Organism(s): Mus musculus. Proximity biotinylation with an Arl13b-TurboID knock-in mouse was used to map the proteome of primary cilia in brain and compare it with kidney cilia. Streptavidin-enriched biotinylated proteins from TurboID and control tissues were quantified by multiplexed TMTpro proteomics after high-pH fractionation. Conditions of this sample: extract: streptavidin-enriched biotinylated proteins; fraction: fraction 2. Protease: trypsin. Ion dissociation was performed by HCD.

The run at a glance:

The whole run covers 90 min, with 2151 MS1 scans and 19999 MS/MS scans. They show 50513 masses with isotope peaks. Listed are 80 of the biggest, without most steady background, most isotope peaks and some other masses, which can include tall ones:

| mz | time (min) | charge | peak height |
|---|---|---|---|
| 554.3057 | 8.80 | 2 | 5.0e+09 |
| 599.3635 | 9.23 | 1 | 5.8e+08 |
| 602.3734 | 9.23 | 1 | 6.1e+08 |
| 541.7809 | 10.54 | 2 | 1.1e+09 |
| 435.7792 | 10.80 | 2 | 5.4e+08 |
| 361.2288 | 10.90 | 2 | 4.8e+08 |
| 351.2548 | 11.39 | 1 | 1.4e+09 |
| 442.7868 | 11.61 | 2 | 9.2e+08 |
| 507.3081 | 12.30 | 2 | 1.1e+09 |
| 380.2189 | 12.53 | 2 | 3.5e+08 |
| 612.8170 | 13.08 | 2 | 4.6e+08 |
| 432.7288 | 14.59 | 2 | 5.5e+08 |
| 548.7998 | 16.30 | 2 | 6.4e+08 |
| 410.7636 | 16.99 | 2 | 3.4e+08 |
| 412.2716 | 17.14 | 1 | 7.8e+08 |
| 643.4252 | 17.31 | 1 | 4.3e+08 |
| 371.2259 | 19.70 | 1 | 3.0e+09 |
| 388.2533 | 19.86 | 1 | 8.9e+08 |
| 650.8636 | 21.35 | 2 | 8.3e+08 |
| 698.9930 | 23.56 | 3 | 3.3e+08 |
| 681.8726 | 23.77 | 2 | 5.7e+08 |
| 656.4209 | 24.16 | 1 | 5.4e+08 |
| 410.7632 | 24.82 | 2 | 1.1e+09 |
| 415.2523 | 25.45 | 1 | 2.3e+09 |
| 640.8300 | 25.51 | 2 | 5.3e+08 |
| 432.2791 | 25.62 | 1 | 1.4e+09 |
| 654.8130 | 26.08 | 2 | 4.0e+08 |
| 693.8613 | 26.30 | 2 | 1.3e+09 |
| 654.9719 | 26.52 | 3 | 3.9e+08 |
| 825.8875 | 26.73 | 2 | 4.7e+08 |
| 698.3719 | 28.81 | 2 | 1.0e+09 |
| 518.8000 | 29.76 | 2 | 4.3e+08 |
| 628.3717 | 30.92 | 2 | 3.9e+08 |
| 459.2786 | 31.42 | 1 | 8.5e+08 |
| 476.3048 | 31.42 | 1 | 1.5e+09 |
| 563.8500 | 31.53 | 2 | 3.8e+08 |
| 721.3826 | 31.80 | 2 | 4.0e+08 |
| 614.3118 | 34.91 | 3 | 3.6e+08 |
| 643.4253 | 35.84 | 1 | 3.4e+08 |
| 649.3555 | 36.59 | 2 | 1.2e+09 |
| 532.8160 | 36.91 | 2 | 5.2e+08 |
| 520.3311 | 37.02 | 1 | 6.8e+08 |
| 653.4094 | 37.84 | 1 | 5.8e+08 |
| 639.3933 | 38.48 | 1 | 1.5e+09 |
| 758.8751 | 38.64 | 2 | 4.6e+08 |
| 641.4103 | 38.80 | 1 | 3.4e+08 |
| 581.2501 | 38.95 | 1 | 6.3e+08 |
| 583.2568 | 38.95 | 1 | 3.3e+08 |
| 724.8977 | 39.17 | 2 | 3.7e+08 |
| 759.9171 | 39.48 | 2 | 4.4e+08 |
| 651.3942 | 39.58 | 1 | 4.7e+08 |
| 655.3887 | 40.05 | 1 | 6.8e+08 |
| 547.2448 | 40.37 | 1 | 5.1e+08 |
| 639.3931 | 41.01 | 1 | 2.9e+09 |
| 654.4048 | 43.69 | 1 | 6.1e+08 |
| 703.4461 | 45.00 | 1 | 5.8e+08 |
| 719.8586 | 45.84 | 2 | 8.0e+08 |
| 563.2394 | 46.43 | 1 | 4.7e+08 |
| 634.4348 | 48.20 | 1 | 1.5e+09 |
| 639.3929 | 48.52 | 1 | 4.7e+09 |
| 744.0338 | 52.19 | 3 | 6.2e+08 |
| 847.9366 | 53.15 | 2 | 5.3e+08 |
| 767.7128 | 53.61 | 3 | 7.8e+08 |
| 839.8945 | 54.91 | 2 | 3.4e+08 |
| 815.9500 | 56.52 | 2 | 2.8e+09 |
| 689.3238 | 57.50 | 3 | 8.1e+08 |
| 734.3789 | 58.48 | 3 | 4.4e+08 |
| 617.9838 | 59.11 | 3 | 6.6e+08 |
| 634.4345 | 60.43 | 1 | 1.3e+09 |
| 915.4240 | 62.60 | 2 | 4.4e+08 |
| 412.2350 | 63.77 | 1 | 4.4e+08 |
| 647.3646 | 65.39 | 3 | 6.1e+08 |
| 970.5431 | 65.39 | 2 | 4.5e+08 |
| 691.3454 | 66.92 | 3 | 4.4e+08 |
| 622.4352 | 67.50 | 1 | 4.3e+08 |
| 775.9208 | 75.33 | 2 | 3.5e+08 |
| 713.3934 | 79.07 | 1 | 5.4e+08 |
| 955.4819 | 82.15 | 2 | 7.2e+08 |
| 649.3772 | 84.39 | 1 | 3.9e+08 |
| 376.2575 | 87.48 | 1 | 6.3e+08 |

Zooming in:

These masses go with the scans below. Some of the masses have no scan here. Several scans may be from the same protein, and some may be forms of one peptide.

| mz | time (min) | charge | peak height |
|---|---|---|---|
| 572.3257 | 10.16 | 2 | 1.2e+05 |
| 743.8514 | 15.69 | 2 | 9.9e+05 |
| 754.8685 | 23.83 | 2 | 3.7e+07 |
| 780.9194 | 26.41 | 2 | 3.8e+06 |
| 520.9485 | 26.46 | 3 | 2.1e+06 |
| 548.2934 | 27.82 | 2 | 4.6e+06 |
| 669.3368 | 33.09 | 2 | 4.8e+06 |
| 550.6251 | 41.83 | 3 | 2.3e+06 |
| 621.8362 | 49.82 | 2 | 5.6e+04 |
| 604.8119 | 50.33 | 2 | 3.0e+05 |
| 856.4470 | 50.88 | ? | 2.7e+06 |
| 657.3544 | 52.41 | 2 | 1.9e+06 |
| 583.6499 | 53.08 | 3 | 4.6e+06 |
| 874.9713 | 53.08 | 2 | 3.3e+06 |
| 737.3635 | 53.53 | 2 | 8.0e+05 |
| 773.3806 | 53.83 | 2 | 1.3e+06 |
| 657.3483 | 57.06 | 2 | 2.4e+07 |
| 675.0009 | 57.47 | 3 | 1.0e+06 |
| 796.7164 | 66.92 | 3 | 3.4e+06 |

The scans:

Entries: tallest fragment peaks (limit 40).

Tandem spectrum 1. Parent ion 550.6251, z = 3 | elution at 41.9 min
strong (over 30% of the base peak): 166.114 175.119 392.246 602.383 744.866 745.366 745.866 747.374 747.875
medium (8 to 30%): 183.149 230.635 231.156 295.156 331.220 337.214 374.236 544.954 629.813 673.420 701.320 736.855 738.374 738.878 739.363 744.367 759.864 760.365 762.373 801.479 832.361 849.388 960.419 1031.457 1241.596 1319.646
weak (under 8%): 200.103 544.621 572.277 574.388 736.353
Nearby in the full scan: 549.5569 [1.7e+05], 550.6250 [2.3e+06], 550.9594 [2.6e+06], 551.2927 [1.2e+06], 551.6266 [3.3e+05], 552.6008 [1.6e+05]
Matched peaks: {"175.12": "y(1)", "331.22": "y(2)", "166.11": "y(2)++", "230.64": "y(3)++", "295.16": "y(4)++", "849.39": "y(6)", "629.81": "y(10)++", "392.25": "b(1)", "602.38": "b(3)", "673.42": "b(4)", "801.48": "b(5)", "1319.65": "b(9)", "738.37": "b(10)++", "572.28": "y(4)-NH3", "701.32": "y(5)-NH3", "832.36": "y(6)-NH3", "960.42": "y(7)-NH3", "1031.46": "y(8)-NH3", "1241.60": "y(10)-NH3", "574.39": "a(3)", "544.62": "precursor-H2O+++", "544.95": "precursor-NH3+++", "200.10": "int. AQ", "738.88": "b(10)++ isotope"}
Call: [+304.2071]-SPLAQMEEERR
Certainty: secure
Other possibilities: none found
Protein: Septin-7 (Septin7, O55131)

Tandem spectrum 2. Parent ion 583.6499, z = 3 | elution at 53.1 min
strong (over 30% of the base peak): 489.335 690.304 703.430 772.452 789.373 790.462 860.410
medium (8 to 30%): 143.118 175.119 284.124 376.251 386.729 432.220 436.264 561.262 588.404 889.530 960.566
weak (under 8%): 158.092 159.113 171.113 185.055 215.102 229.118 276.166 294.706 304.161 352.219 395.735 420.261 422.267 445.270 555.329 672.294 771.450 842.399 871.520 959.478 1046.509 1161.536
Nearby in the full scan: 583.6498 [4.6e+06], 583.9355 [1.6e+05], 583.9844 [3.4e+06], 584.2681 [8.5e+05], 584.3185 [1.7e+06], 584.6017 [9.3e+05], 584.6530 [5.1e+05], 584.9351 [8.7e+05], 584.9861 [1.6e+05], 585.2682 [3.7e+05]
Matched peaks: {"175.12": "y(1)", "304.16": "y(2)", "432.22": "y(3)", "561.26": "y(4)", "690.30": "y(5)", "789.37": "y(6)", "860.41": "y(7)", "959.48": "y(8)", "1046.51": "y(9)", "1161.54": "y(10)", "376.25": "b(1)", "489.34": "b(2)", "588.40": "b(3)", "703.43": "b(4)", "790.46": "b(5)", "889.53": "b(6)", "960.57": "b(7)", "158.09": "y(1)-NH3", "672.29": "y(5)-H2O", "842.40": "y(7)-H2O", "772.45": "b(5)-H2O", "871.52": "b(6)-H2O", "143.12": "int. VA-CO", "171.11": "int. VA", "215.10": "int. VD", "229.12": "int. VE"}
Call: [+304.2071]-AIVDSVAVEEQER
Certainty: secure
Other possibilities: none found
Protein: Protein EFR3 homolog B (Efr3b, Q6ZQ18)

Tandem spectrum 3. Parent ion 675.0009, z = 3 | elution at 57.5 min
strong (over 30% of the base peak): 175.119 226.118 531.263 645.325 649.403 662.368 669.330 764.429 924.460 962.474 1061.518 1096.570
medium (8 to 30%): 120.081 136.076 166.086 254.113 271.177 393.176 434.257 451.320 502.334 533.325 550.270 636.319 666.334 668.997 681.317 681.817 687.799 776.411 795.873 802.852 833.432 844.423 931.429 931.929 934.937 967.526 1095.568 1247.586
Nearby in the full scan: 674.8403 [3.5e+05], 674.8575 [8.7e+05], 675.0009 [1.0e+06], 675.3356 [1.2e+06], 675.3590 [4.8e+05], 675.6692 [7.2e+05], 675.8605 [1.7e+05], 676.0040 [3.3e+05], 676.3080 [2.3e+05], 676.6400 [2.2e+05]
Matched peaks: {"175.12": "y(1)", "502.33": "y(4)", "649.40": "y(5)", "764.43": "y(6)", "924.46": "y(7)", "1061.52": "y(8)", "531.26": "y(8)++", "1247.59": "y(10)", "681.32": "y(11)++", "434.26": "b(1)", "533.33": "b(2)", "662.37": "b(3)", "776.41": "b(4)", "833.43": "b(5)", "962.47": "b(6)", "550.27": "b(7)++", "687.80": "b(9)++", "271.18": "y(2)-NH3", "802.85": "b(11)-H2O++", "669.00": "precursor-H2O+++", "669.33": "precursor-NH3+++", "120.08": "imm. F", "681.82": "y(11)++ isotope"}
Call: [+304.2071]-EVENGEHC[+57.0215]DFTILR
Certainty: secure
Other possibilities: none found
Protein: Septin-7 (Septin7, O55131)

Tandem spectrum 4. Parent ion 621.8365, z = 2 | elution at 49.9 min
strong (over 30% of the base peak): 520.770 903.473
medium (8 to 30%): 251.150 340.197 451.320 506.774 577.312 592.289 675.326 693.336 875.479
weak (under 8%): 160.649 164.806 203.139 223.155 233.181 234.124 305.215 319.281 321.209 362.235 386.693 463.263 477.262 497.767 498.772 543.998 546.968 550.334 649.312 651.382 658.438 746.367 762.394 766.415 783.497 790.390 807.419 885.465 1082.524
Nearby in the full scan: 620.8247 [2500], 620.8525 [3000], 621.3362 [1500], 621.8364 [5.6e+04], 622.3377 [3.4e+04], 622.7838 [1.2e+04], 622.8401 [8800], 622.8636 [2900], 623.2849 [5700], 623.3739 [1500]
Matched peaks: {"203.14": "y(2)", "340.20": "y(3)", "550.33": "y(5)", "651.38": "y(6)", "766.42": "y(7)", "362.24": "b(1)", "477.26": "b(2)", "592.29": "b(3)", "693.34": "b(4)", "790.39": "b(5)", "903.47": "b(6)", "520.77": "b(7)++", "577.31": "b(8)++", "675.33": "b(4)-H2O", "885.47": "b(6)-H2O", "762.39": "a(5)", "875.48": "a(6)", "223.16": "int. LH-CO", "251.15": "int. LH", "305.22": "tag ion"}
Call: [+304.2071]-GDDTPLHLA
Certainty: secure
Other possibilities: none found
Protein: Scaffold protein ILK (Ilk, O55222)

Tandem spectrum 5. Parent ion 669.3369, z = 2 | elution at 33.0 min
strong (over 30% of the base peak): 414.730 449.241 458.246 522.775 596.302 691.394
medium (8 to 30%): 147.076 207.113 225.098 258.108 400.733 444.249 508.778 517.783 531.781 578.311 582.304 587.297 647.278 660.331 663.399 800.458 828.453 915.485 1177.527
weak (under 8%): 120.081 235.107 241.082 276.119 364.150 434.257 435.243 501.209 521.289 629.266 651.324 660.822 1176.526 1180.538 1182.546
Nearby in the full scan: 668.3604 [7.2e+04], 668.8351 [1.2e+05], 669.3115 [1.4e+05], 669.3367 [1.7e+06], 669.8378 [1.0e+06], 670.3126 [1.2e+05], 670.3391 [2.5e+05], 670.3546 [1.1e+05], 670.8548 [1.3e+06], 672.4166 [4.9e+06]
Matched peaks: {"147.08": "y(1)", "276.12": "y(2)", "647.28": "y(5)", "434.26": "b(1)", "521.29": "b(2)", "578.31": "b(3)", "691.39": "b(4)", "828.45": "b(5)", "414.73": "b(5)++", "915.49": "b(6)", "458.25": "b(6)++", "531.78": "b(7)++", "596.30": "b(8)++", "258.11": "y(2)-H2O", "629.27": "y(5)-H2O", "449.24": "b(6)-H2O++", "522.78": "b(7)-H2O++", "587.30": "b(8)-H2O++", "663.40": "a(4)", "800.46": "a(5)", "660.33": "precursor-H2O++", "660.82": "precursor-NH3++", "207.11": "int. SF-CO", "225.10": "int. HS", "235.11": "int. SF", "364.15": "int. SFE", "501.21": "int. HSFE", "120.08": "imm. F"}
Call: [+304.2071]-ESGLHSFEQ
Certainty: secure
Other possibilities: none found
Protein: Long-chain-fatty-acid--CoA ligase 6 (Acsl6, Q91WC3)

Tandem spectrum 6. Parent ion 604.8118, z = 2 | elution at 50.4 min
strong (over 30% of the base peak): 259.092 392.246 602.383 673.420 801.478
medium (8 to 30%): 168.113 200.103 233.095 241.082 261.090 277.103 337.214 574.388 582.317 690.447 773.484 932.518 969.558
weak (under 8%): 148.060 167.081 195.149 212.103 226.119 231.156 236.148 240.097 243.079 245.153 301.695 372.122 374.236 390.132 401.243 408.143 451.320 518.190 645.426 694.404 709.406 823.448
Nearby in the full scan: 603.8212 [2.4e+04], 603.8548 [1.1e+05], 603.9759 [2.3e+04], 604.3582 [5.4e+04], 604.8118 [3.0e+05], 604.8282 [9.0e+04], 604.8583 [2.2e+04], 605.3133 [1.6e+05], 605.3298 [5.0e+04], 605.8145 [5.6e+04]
Relative to scan 1, the neutral mass is about 441.24 Da lighter. Recurring here: that scan's b(1), b(3), b(4) and b(5). Moved by the same mass: scan 1's y(6) to 408.14 (y(3) here).
Matched peaks: {"148.06": "y(1)", "277.10": "y(2)", "408.14": "y(3)", "392.25": "b(1)", "602.38": "b(3)", "673.42": "b(4)", "801.48": "b(5)", "932.52": "b(6)", "259.09": "y(2)-H2O", "390.13": "y(3)-H2O", "518.19": "y(4)-H2O", "574.39": "a(3)", "645.43": "a(4)", "773.48": "a(5)", "200.10": "int. AQ", "233.10": "int. ME-CO", "243.08": "int. ME-H2O", "261.09": "int. ME"}
Call: [+304.2071]-SPLAQMEE
Certainty: secure
Other possibilities: none found
Protein: Septin-7 (Septin7, O55131)

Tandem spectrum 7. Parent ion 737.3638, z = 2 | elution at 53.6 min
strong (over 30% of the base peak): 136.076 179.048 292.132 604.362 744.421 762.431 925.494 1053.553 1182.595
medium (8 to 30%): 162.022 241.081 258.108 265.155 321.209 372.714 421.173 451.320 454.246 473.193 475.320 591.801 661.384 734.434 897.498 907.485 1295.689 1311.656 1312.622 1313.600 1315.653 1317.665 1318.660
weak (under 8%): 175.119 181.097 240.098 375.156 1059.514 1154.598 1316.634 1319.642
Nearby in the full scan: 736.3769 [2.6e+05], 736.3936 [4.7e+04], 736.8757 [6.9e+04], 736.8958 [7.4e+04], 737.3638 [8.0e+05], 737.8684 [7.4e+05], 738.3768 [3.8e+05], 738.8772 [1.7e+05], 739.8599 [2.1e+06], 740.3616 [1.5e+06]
Matched peaks: {"179.05": "y(1)", "292.13": "y(2)", "421.17": "y(3)", "475.32": "b(2)", "604.36": "b(3)", "661.38": "b(4)", "762.43": "b(5)", "925.49": "b(6)", "1053.55": "b(7)", "1182.60": "b(8)", "1295.69": "b(9)", "744.42": "b(5)-H2O", "907.49": "b(6)-H2O", "734.43": "a(5)", "897.50": "a(6)", "1154.60": "a(8)", "240.10": "int. QE-H2O", "258.11": "int. QE", "136.08": "imm. Y"}
Call: [+304.2071]-GIEGTYQELC[+57.0215]
Certainty: secure
Other possibilities: none found
Protein: Long-chain-fatty-acid--CoA ligase 6 (Acsl6, Q91WC3)

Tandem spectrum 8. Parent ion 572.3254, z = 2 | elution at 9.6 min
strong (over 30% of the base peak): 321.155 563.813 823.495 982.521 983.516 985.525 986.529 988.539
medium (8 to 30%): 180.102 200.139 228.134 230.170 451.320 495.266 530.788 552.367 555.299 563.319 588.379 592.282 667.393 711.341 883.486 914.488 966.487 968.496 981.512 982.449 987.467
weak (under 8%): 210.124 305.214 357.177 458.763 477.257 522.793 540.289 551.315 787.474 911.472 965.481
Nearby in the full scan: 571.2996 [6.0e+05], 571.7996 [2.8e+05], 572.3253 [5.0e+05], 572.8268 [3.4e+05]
Matched peaks: {"451.32": "y(1)", "588.38": "y(2)", "787.47": "y(4)", "458.76": "y(5)++", "228.13": "b(2)", "357.18": "b(3)", "210.12": "b(2)-H2O", "200.14": "a(2)", "563.32": "precursor-H2O++", "563.81": "precursor-NH3++", "305.21": "tag ion"}
Call: NLEAQHK[+304.2071]
Certainty: outside chance
Other possibilities: none found
Protein: Septin-7 (Septin7, O55131), if the peptide is right

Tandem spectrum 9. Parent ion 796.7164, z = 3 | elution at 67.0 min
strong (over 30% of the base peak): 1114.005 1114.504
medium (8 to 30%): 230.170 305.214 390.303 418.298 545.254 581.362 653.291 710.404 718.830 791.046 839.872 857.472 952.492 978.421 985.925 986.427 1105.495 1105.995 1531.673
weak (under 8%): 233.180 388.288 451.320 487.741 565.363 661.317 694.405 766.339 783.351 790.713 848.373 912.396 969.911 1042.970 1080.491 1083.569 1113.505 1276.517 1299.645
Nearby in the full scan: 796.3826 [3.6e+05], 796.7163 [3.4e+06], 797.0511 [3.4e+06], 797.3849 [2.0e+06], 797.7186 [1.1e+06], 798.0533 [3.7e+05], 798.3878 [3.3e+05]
Matched peaks: {"451.32": "y(1)", "565.36": "y(2)", "694.41": "y(3)", "487.74": "y(5)++", "545.25": "y(6)++", "653.29": "y(8)++", "1531.67": "y(10)", "766.34": "y(10)++", "839.87": "y(11)++", "985.93": "y(13)++", "418.30": "b(1)", "581.36": "b(2)", "710.40": "b(3)", "857.47": "b(4)", "1083.57": "b(6)", "1299.65": "b(8)", "390.30": "a(1)", "790.71": "precursor-H2O+++", "791.05": "precursor-NH3+++", "305.21": "tag ion", "986.43": "y(13)++ isotope"}
Call: [+304.2071]-IYEFPETDDEEENK[+304.2071] plus a sodium ion in place of a proton (+21.982 Da), site not determined
Certainty: probable
Other possibilities: none found
Protein: Septin-7 (Septin7, O55131)

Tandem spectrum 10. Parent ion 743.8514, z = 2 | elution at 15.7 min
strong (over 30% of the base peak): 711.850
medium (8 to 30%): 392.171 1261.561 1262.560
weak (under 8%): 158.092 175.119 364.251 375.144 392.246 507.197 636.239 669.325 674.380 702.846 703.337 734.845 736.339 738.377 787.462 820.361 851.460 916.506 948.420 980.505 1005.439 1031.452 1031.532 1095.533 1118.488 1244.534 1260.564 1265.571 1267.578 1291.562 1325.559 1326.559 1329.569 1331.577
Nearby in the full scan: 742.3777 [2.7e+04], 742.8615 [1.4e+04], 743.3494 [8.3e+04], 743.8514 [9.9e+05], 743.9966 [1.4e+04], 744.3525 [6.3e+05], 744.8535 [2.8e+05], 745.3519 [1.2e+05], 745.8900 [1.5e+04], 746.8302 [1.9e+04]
Matched peaks: {"175.12": "y(1)", "392.17": "y(3)", "507.20": "y(4)", "636.24": "y(5)", "820.36": "y(7)", "948.42": "y(8)", "392.25": "b(1)", "738.38": "b(4)", "851.46": "b(5)", "980.51": "b(6)", "1095.53": "b(7)", "158.09": "y(1)-NH3", "375.14": "y(3)-NH3", "1031.45": "y(9)-CH4SO", "674.38": "b(4)-CH4SO", "787.46": "b(5)-CH4SO", "916.51": "b(6)-CH4SO", "1031.53": "b(7)-CH4SO", "364.25": "a(1)", "711.85": "precursor-CH4SO++", "734.85": "precursor-H2O++"}
Call: [+304.2071]-SM[+15.9949]QAIEDC[+57.0215]GR
Certainty: secure
Other possibilities: none found
Protein: Long-chain-fatty-acid--CoA ligase 6 (Acsl6, Q91WC3)

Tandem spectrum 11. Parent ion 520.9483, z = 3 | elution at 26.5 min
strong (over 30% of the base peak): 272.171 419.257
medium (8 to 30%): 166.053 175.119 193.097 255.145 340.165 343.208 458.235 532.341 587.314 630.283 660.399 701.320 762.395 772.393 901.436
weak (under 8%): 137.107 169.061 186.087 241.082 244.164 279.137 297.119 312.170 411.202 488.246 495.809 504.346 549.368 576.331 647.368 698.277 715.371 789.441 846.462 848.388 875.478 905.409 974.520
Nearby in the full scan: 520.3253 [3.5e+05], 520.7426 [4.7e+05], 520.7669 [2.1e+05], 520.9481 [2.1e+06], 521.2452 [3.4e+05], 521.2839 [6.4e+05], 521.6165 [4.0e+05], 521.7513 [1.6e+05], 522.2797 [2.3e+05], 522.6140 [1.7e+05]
Matched peaks: {"175.12": "y(1)", "272.17": "y(2)", "488.25": "y(4)", "587.31": "y(5)", "715.37": "y(6)", "772.39": "y(7)", "901.44": "y(8)", "419.26": "b(1)", "532.34": "b(2)", "660.40": "b(3)", "789.44": "b(4)", "846.46": "b(5)", "974.52": "b(6)", "255.15": "y(2)-NH3", "504.35": "a(2)", "186.09": "int. GQ"}
Call: [+304.2071]-NLQEGQVTDPR
Certainty: secure
Other possibilities: none found
Protein: CCR4-NOT transcription complex subunit 9 (Cnot9, Q9JKY0)

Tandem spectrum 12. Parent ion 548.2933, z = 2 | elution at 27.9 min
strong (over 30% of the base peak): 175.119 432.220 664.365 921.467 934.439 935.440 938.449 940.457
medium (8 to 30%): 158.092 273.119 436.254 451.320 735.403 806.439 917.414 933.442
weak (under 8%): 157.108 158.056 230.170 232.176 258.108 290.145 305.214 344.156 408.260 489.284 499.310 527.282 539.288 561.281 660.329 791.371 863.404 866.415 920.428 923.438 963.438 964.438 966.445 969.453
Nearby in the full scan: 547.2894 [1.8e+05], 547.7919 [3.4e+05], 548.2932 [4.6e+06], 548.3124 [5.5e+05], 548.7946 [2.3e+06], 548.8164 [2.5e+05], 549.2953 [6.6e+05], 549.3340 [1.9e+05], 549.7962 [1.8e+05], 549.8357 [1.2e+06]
Matched peaks: {"175.12": "y(1)", "290.15": "y(2)", "432.22": "y(4)", "660.33": "y(6)", "436.25": "b(1)", "664.37": "b(3)", "735.40": "b(4)", "806.44": "b(5)", "921.47": "b(6)", "157.11": "y(1)-H2O", "158.09": "y(1)-NH3", "273.12": "y(2)-NH3", "344.16": "y(3)-NH3", "408.26": "a(1)", "539.29": "precursor-H2O++", "258.11": "int. AAD", "305.21": "tag ion"}
Call: [+304.2071]-MVEAADR
Certainty: probable
Other possibilities: none found
Protein: CAP-Gly domain-containing linker protein 1 (Clip1, Q922J3)

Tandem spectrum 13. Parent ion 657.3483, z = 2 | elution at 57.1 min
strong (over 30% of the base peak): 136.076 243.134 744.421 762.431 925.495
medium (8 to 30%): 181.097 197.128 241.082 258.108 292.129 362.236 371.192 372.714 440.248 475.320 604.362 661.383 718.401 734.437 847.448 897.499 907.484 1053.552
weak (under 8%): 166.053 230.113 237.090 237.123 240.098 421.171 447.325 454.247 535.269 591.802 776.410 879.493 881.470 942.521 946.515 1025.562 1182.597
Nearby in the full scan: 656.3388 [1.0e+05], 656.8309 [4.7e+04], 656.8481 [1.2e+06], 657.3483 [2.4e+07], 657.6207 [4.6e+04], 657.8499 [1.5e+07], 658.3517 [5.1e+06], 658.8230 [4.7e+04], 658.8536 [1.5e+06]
Compared with scan 7, this peptide measures about 160.03 Da lighter. The peaks in common include that scan's b(2), b(3), b(4), b(5), b(6), b(7) and b(8).
Matched peaks: {"362.24": "b(1)", "475.32": "b(2)", "604.36": "b(3)", "661.38": "b(4)", "762.43": "b(5)", "925.50": "b(6)", "1053.55": "b(7)", "1182.60": "b(8)", "243.13": "y(2)-H2O", "371.19": "y(3)-H2O", "744.42": "b(5)-H2O", "907.48": "b(6)-H2O", "447.33": "a(2)", "734.44": "a(5)", "897.50": "a(6)", "1025.56": "a(7)", "230.11": "int. QE-CO", "240.10": "int. QE-H2O", "258.11": "int. QE", "292.13": "int. YQ", "421.17": "int. YQE", "136.08": "imm. Y"}
Call: [+304.2071]-GIEGTYQEL
Certainty: secure
Other possibilities: none found
Protein: Long-chain-fatty-acid--CoA ligase 6 (Acsl6, Q91WC3)

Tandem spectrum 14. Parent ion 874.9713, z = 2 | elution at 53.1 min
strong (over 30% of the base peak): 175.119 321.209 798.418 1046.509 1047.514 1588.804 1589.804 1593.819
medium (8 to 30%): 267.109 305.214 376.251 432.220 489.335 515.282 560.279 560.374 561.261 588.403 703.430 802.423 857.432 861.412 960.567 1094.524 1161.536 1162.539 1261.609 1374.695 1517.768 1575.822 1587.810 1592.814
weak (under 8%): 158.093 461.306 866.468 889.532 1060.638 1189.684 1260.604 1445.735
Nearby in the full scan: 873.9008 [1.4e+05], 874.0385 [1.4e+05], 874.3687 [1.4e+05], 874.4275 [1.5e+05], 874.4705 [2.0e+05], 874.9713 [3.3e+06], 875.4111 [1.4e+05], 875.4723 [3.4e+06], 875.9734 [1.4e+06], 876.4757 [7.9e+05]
The same neutral mass as scan 2, at another charge and at about the same time. Shared peaks include scan 2's b(4), b(6), b(7), y(1), y(3), y(4), y(9) and y(10).
Matched peaks: {"175.12": "y(1)", "432.22": "y(3)", "561.26": "y(4)", "1046.51": "y(9)", "1161.54": "y(10)", "1260.60": "y(11)", "376.25": "b(1)", "489.34": "b(2)", "588.40": "b(3)", "703.43": "b(4)", "889.53": "b(6)", "960.57": "b(7)", "158.09": "y(1)-NH3", "305.21": "tag ion", "1162.54": "y(10) isotope"}
Call: [+304.2071]-AIVDSVAVEEQER
Certainty: secure
Other possibilities: none found
Protein: Protein EFR3 homolog B (Efr3b, Q6ZQ18)

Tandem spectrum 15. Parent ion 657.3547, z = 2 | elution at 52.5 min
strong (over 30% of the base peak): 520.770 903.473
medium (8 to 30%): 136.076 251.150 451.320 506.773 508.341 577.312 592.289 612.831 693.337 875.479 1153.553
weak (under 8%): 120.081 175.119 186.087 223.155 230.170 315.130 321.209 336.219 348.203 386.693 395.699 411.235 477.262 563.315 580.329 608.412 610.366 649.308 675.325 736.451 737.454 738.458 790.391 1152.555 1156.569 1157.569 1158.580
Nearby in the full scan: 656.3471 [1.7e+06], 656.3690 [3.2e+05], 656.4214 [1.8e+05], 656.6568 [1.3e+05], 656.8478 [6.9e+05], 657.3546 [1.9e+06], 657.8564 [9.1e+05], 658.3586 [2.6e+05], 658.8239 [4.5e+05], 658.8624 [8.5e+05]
Compared with scan 4, this peptide measures about 71.04 Da heavier. The peaks in common include scan 4's b(2), b(3), b(4), b(5), b(6), b(7)++ and b(8)++. Shifted by that mass: that scan's y(3) to 411.24 (y(4) here).
Matched peaks: {"411.24": "y(4)", "477.26": "b(2)", "592.29": "b(3)", "693.34": "b(4)", "790.39": "b(5)", "903.47": "b(6)", "520.77": "b(7)++", "577.31": "b(8)++", "612.83": "b(9)++", "675.33": "b(4)-H2O", "875.48": "a(6)", "223.16": "int. LH-CO", "251.15": "int. LH", "348.20": "int. PLH"}
Call: [+304.2071]-GDDTPLHLAA
Certainty: secure
Other possibilities: none found
Protein: Scaffold protein ILK (Ilk, O55222)

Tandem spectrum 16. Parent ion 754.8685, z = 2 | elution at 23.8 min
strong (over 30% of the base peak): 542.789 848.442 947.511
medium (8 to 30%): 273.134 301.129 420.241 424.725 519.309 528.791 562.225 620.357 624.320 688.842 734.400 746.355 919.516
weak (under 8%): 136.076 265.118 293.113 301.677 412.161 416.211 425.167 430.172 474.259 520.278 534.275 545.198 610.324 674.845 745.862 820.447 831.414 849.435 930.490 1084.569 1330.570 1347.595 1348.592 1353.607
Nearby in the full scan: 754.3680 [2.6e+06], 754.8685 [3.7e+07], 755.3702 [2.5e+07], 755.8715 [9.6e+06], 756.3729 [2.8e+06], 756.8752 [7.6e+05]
Matched peaks: {"425.17": "y(3)", "562.23": "y(4)", "420.24": "b(1)", "519.31": "b(2)", "620.36": "b(3)", "734.40": "b(4)", "848.44": "b(5)", "947.51": "b(6)", "1084.57": "b(7)", "542.79": "b(7)++", "624.32": "b(8)++", "688.84": "b(9)++", "545.20": "y(4)-NH3", "831.41": "b(5)-NH3", "930.49": "b(6)-NH3", "534.28": "b(7)-NH3++", "820.45": "a(5)", "919.52": "a(6)", "745.86": "precursor-H2O++", "746.36": "precursor-NH3++", "265.12": "int. YE-CO", "273.13": "int. HY-CO", "293.11": "int. YE", "301.13": "int. HY", "412.16": "int. HYE-H2O", "430.17": "int. HYE", "136.08": "imm. Y"}
Call: [+304.2071]-DVTNNVHYEN
Certainty: secure
Other possibilities: none found
Protein: Septin-7 (Septin7, O55131)

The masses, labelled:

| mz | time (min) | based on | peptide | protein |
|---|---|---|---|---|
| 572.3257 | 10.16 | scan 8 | NLEAQHK[+304.2071] (only a guess) | Septin7, if the peptide is right |
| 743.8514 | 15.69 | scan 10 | [+304.2071]-SM[+15.9949]QAIEDC[+57.0215]GR | Acsl6 |
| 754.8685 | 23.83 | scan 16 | [+304.2071]-DVTNNVHYEN | Septin7 |
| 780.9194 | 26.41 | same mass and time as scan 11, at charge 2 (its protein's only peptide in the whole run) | [+304.2071]-NLQEGQVTDPR | Cnot9 (rests on one peptide) |
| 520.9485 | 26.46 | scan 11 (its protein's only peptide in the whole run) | [+304.2071]-NLQEGQVTDPR | Cnot9 (rests on one peptide) |
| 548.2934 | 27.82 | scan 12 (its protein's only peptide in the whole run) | [+304.2071]-MVEAADR | Clip1 (rests on one peptide) |
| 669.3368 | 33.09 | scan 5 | [+304.2071]-ESGLHSFEQ | Acsl6 |
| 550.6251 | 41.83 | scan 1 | [+304.2071]-SPLAQMEEERR | Septin7 |
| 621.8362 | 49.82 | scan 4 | [+304.2071]-GDDTPLHLA | Ilk |
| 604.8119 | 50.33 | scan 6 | [+304.2071]-SPLAQMEE | Septin7 |
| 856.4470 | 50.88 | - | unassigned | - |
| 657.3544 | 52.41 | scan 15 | [+304.2071]-GDDTPLHLAA | Ilk |
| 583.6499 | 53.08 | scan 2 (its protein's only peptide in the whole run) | [+304.2071]-AIVDSVAVEEQER | Efr3b (rests on one peptide) |
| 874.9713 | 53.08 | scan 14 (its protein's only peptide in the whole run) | [+304.2071]-AIVDSVAVEEQER | Efr3b (rests on one peptide) |
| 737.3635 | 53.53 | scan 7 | [+304.2071]-GIEGTYQELC[+57.0215] | Acsl6 |
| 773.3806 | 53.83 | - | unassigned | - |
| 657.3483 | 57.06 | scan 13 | [+304.2071]-GIEGTYQEL | Acsl6 |
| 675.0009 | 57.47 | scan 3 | [+304.2071]-EVENGEHC[+57.0215]DFTILR | Septin7 |
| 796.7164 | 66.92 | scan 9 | [+304.2071]-IYEFPETDDEEENK[+304.2071] + a sodium ion in place of a proton (+21.982 Da) (site open) | Septin7 |

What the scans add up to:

- Scans 1, 3, 6, 9 and 16: 5 peptides of Septin-7 (Septin7, O55131). These scans cover residues 221-234, 272-285, 298-307 and 333-343 of its 436 residues. Scan 8 may belong here too.
- Scans 4 and 15: 2 peptides of Scaffold protein ILK (Ilk, O55222). These scans cover residues 66-75 of its 452 residues.
- Scans 5, 7, 10 and 13: 4 peptides of Long-chain-fatty-acid--CoA ligase 6 (Acsl6, Q91WC3). These scans cover residues 247-256, 616-625 and 644-652 of its 697 residues.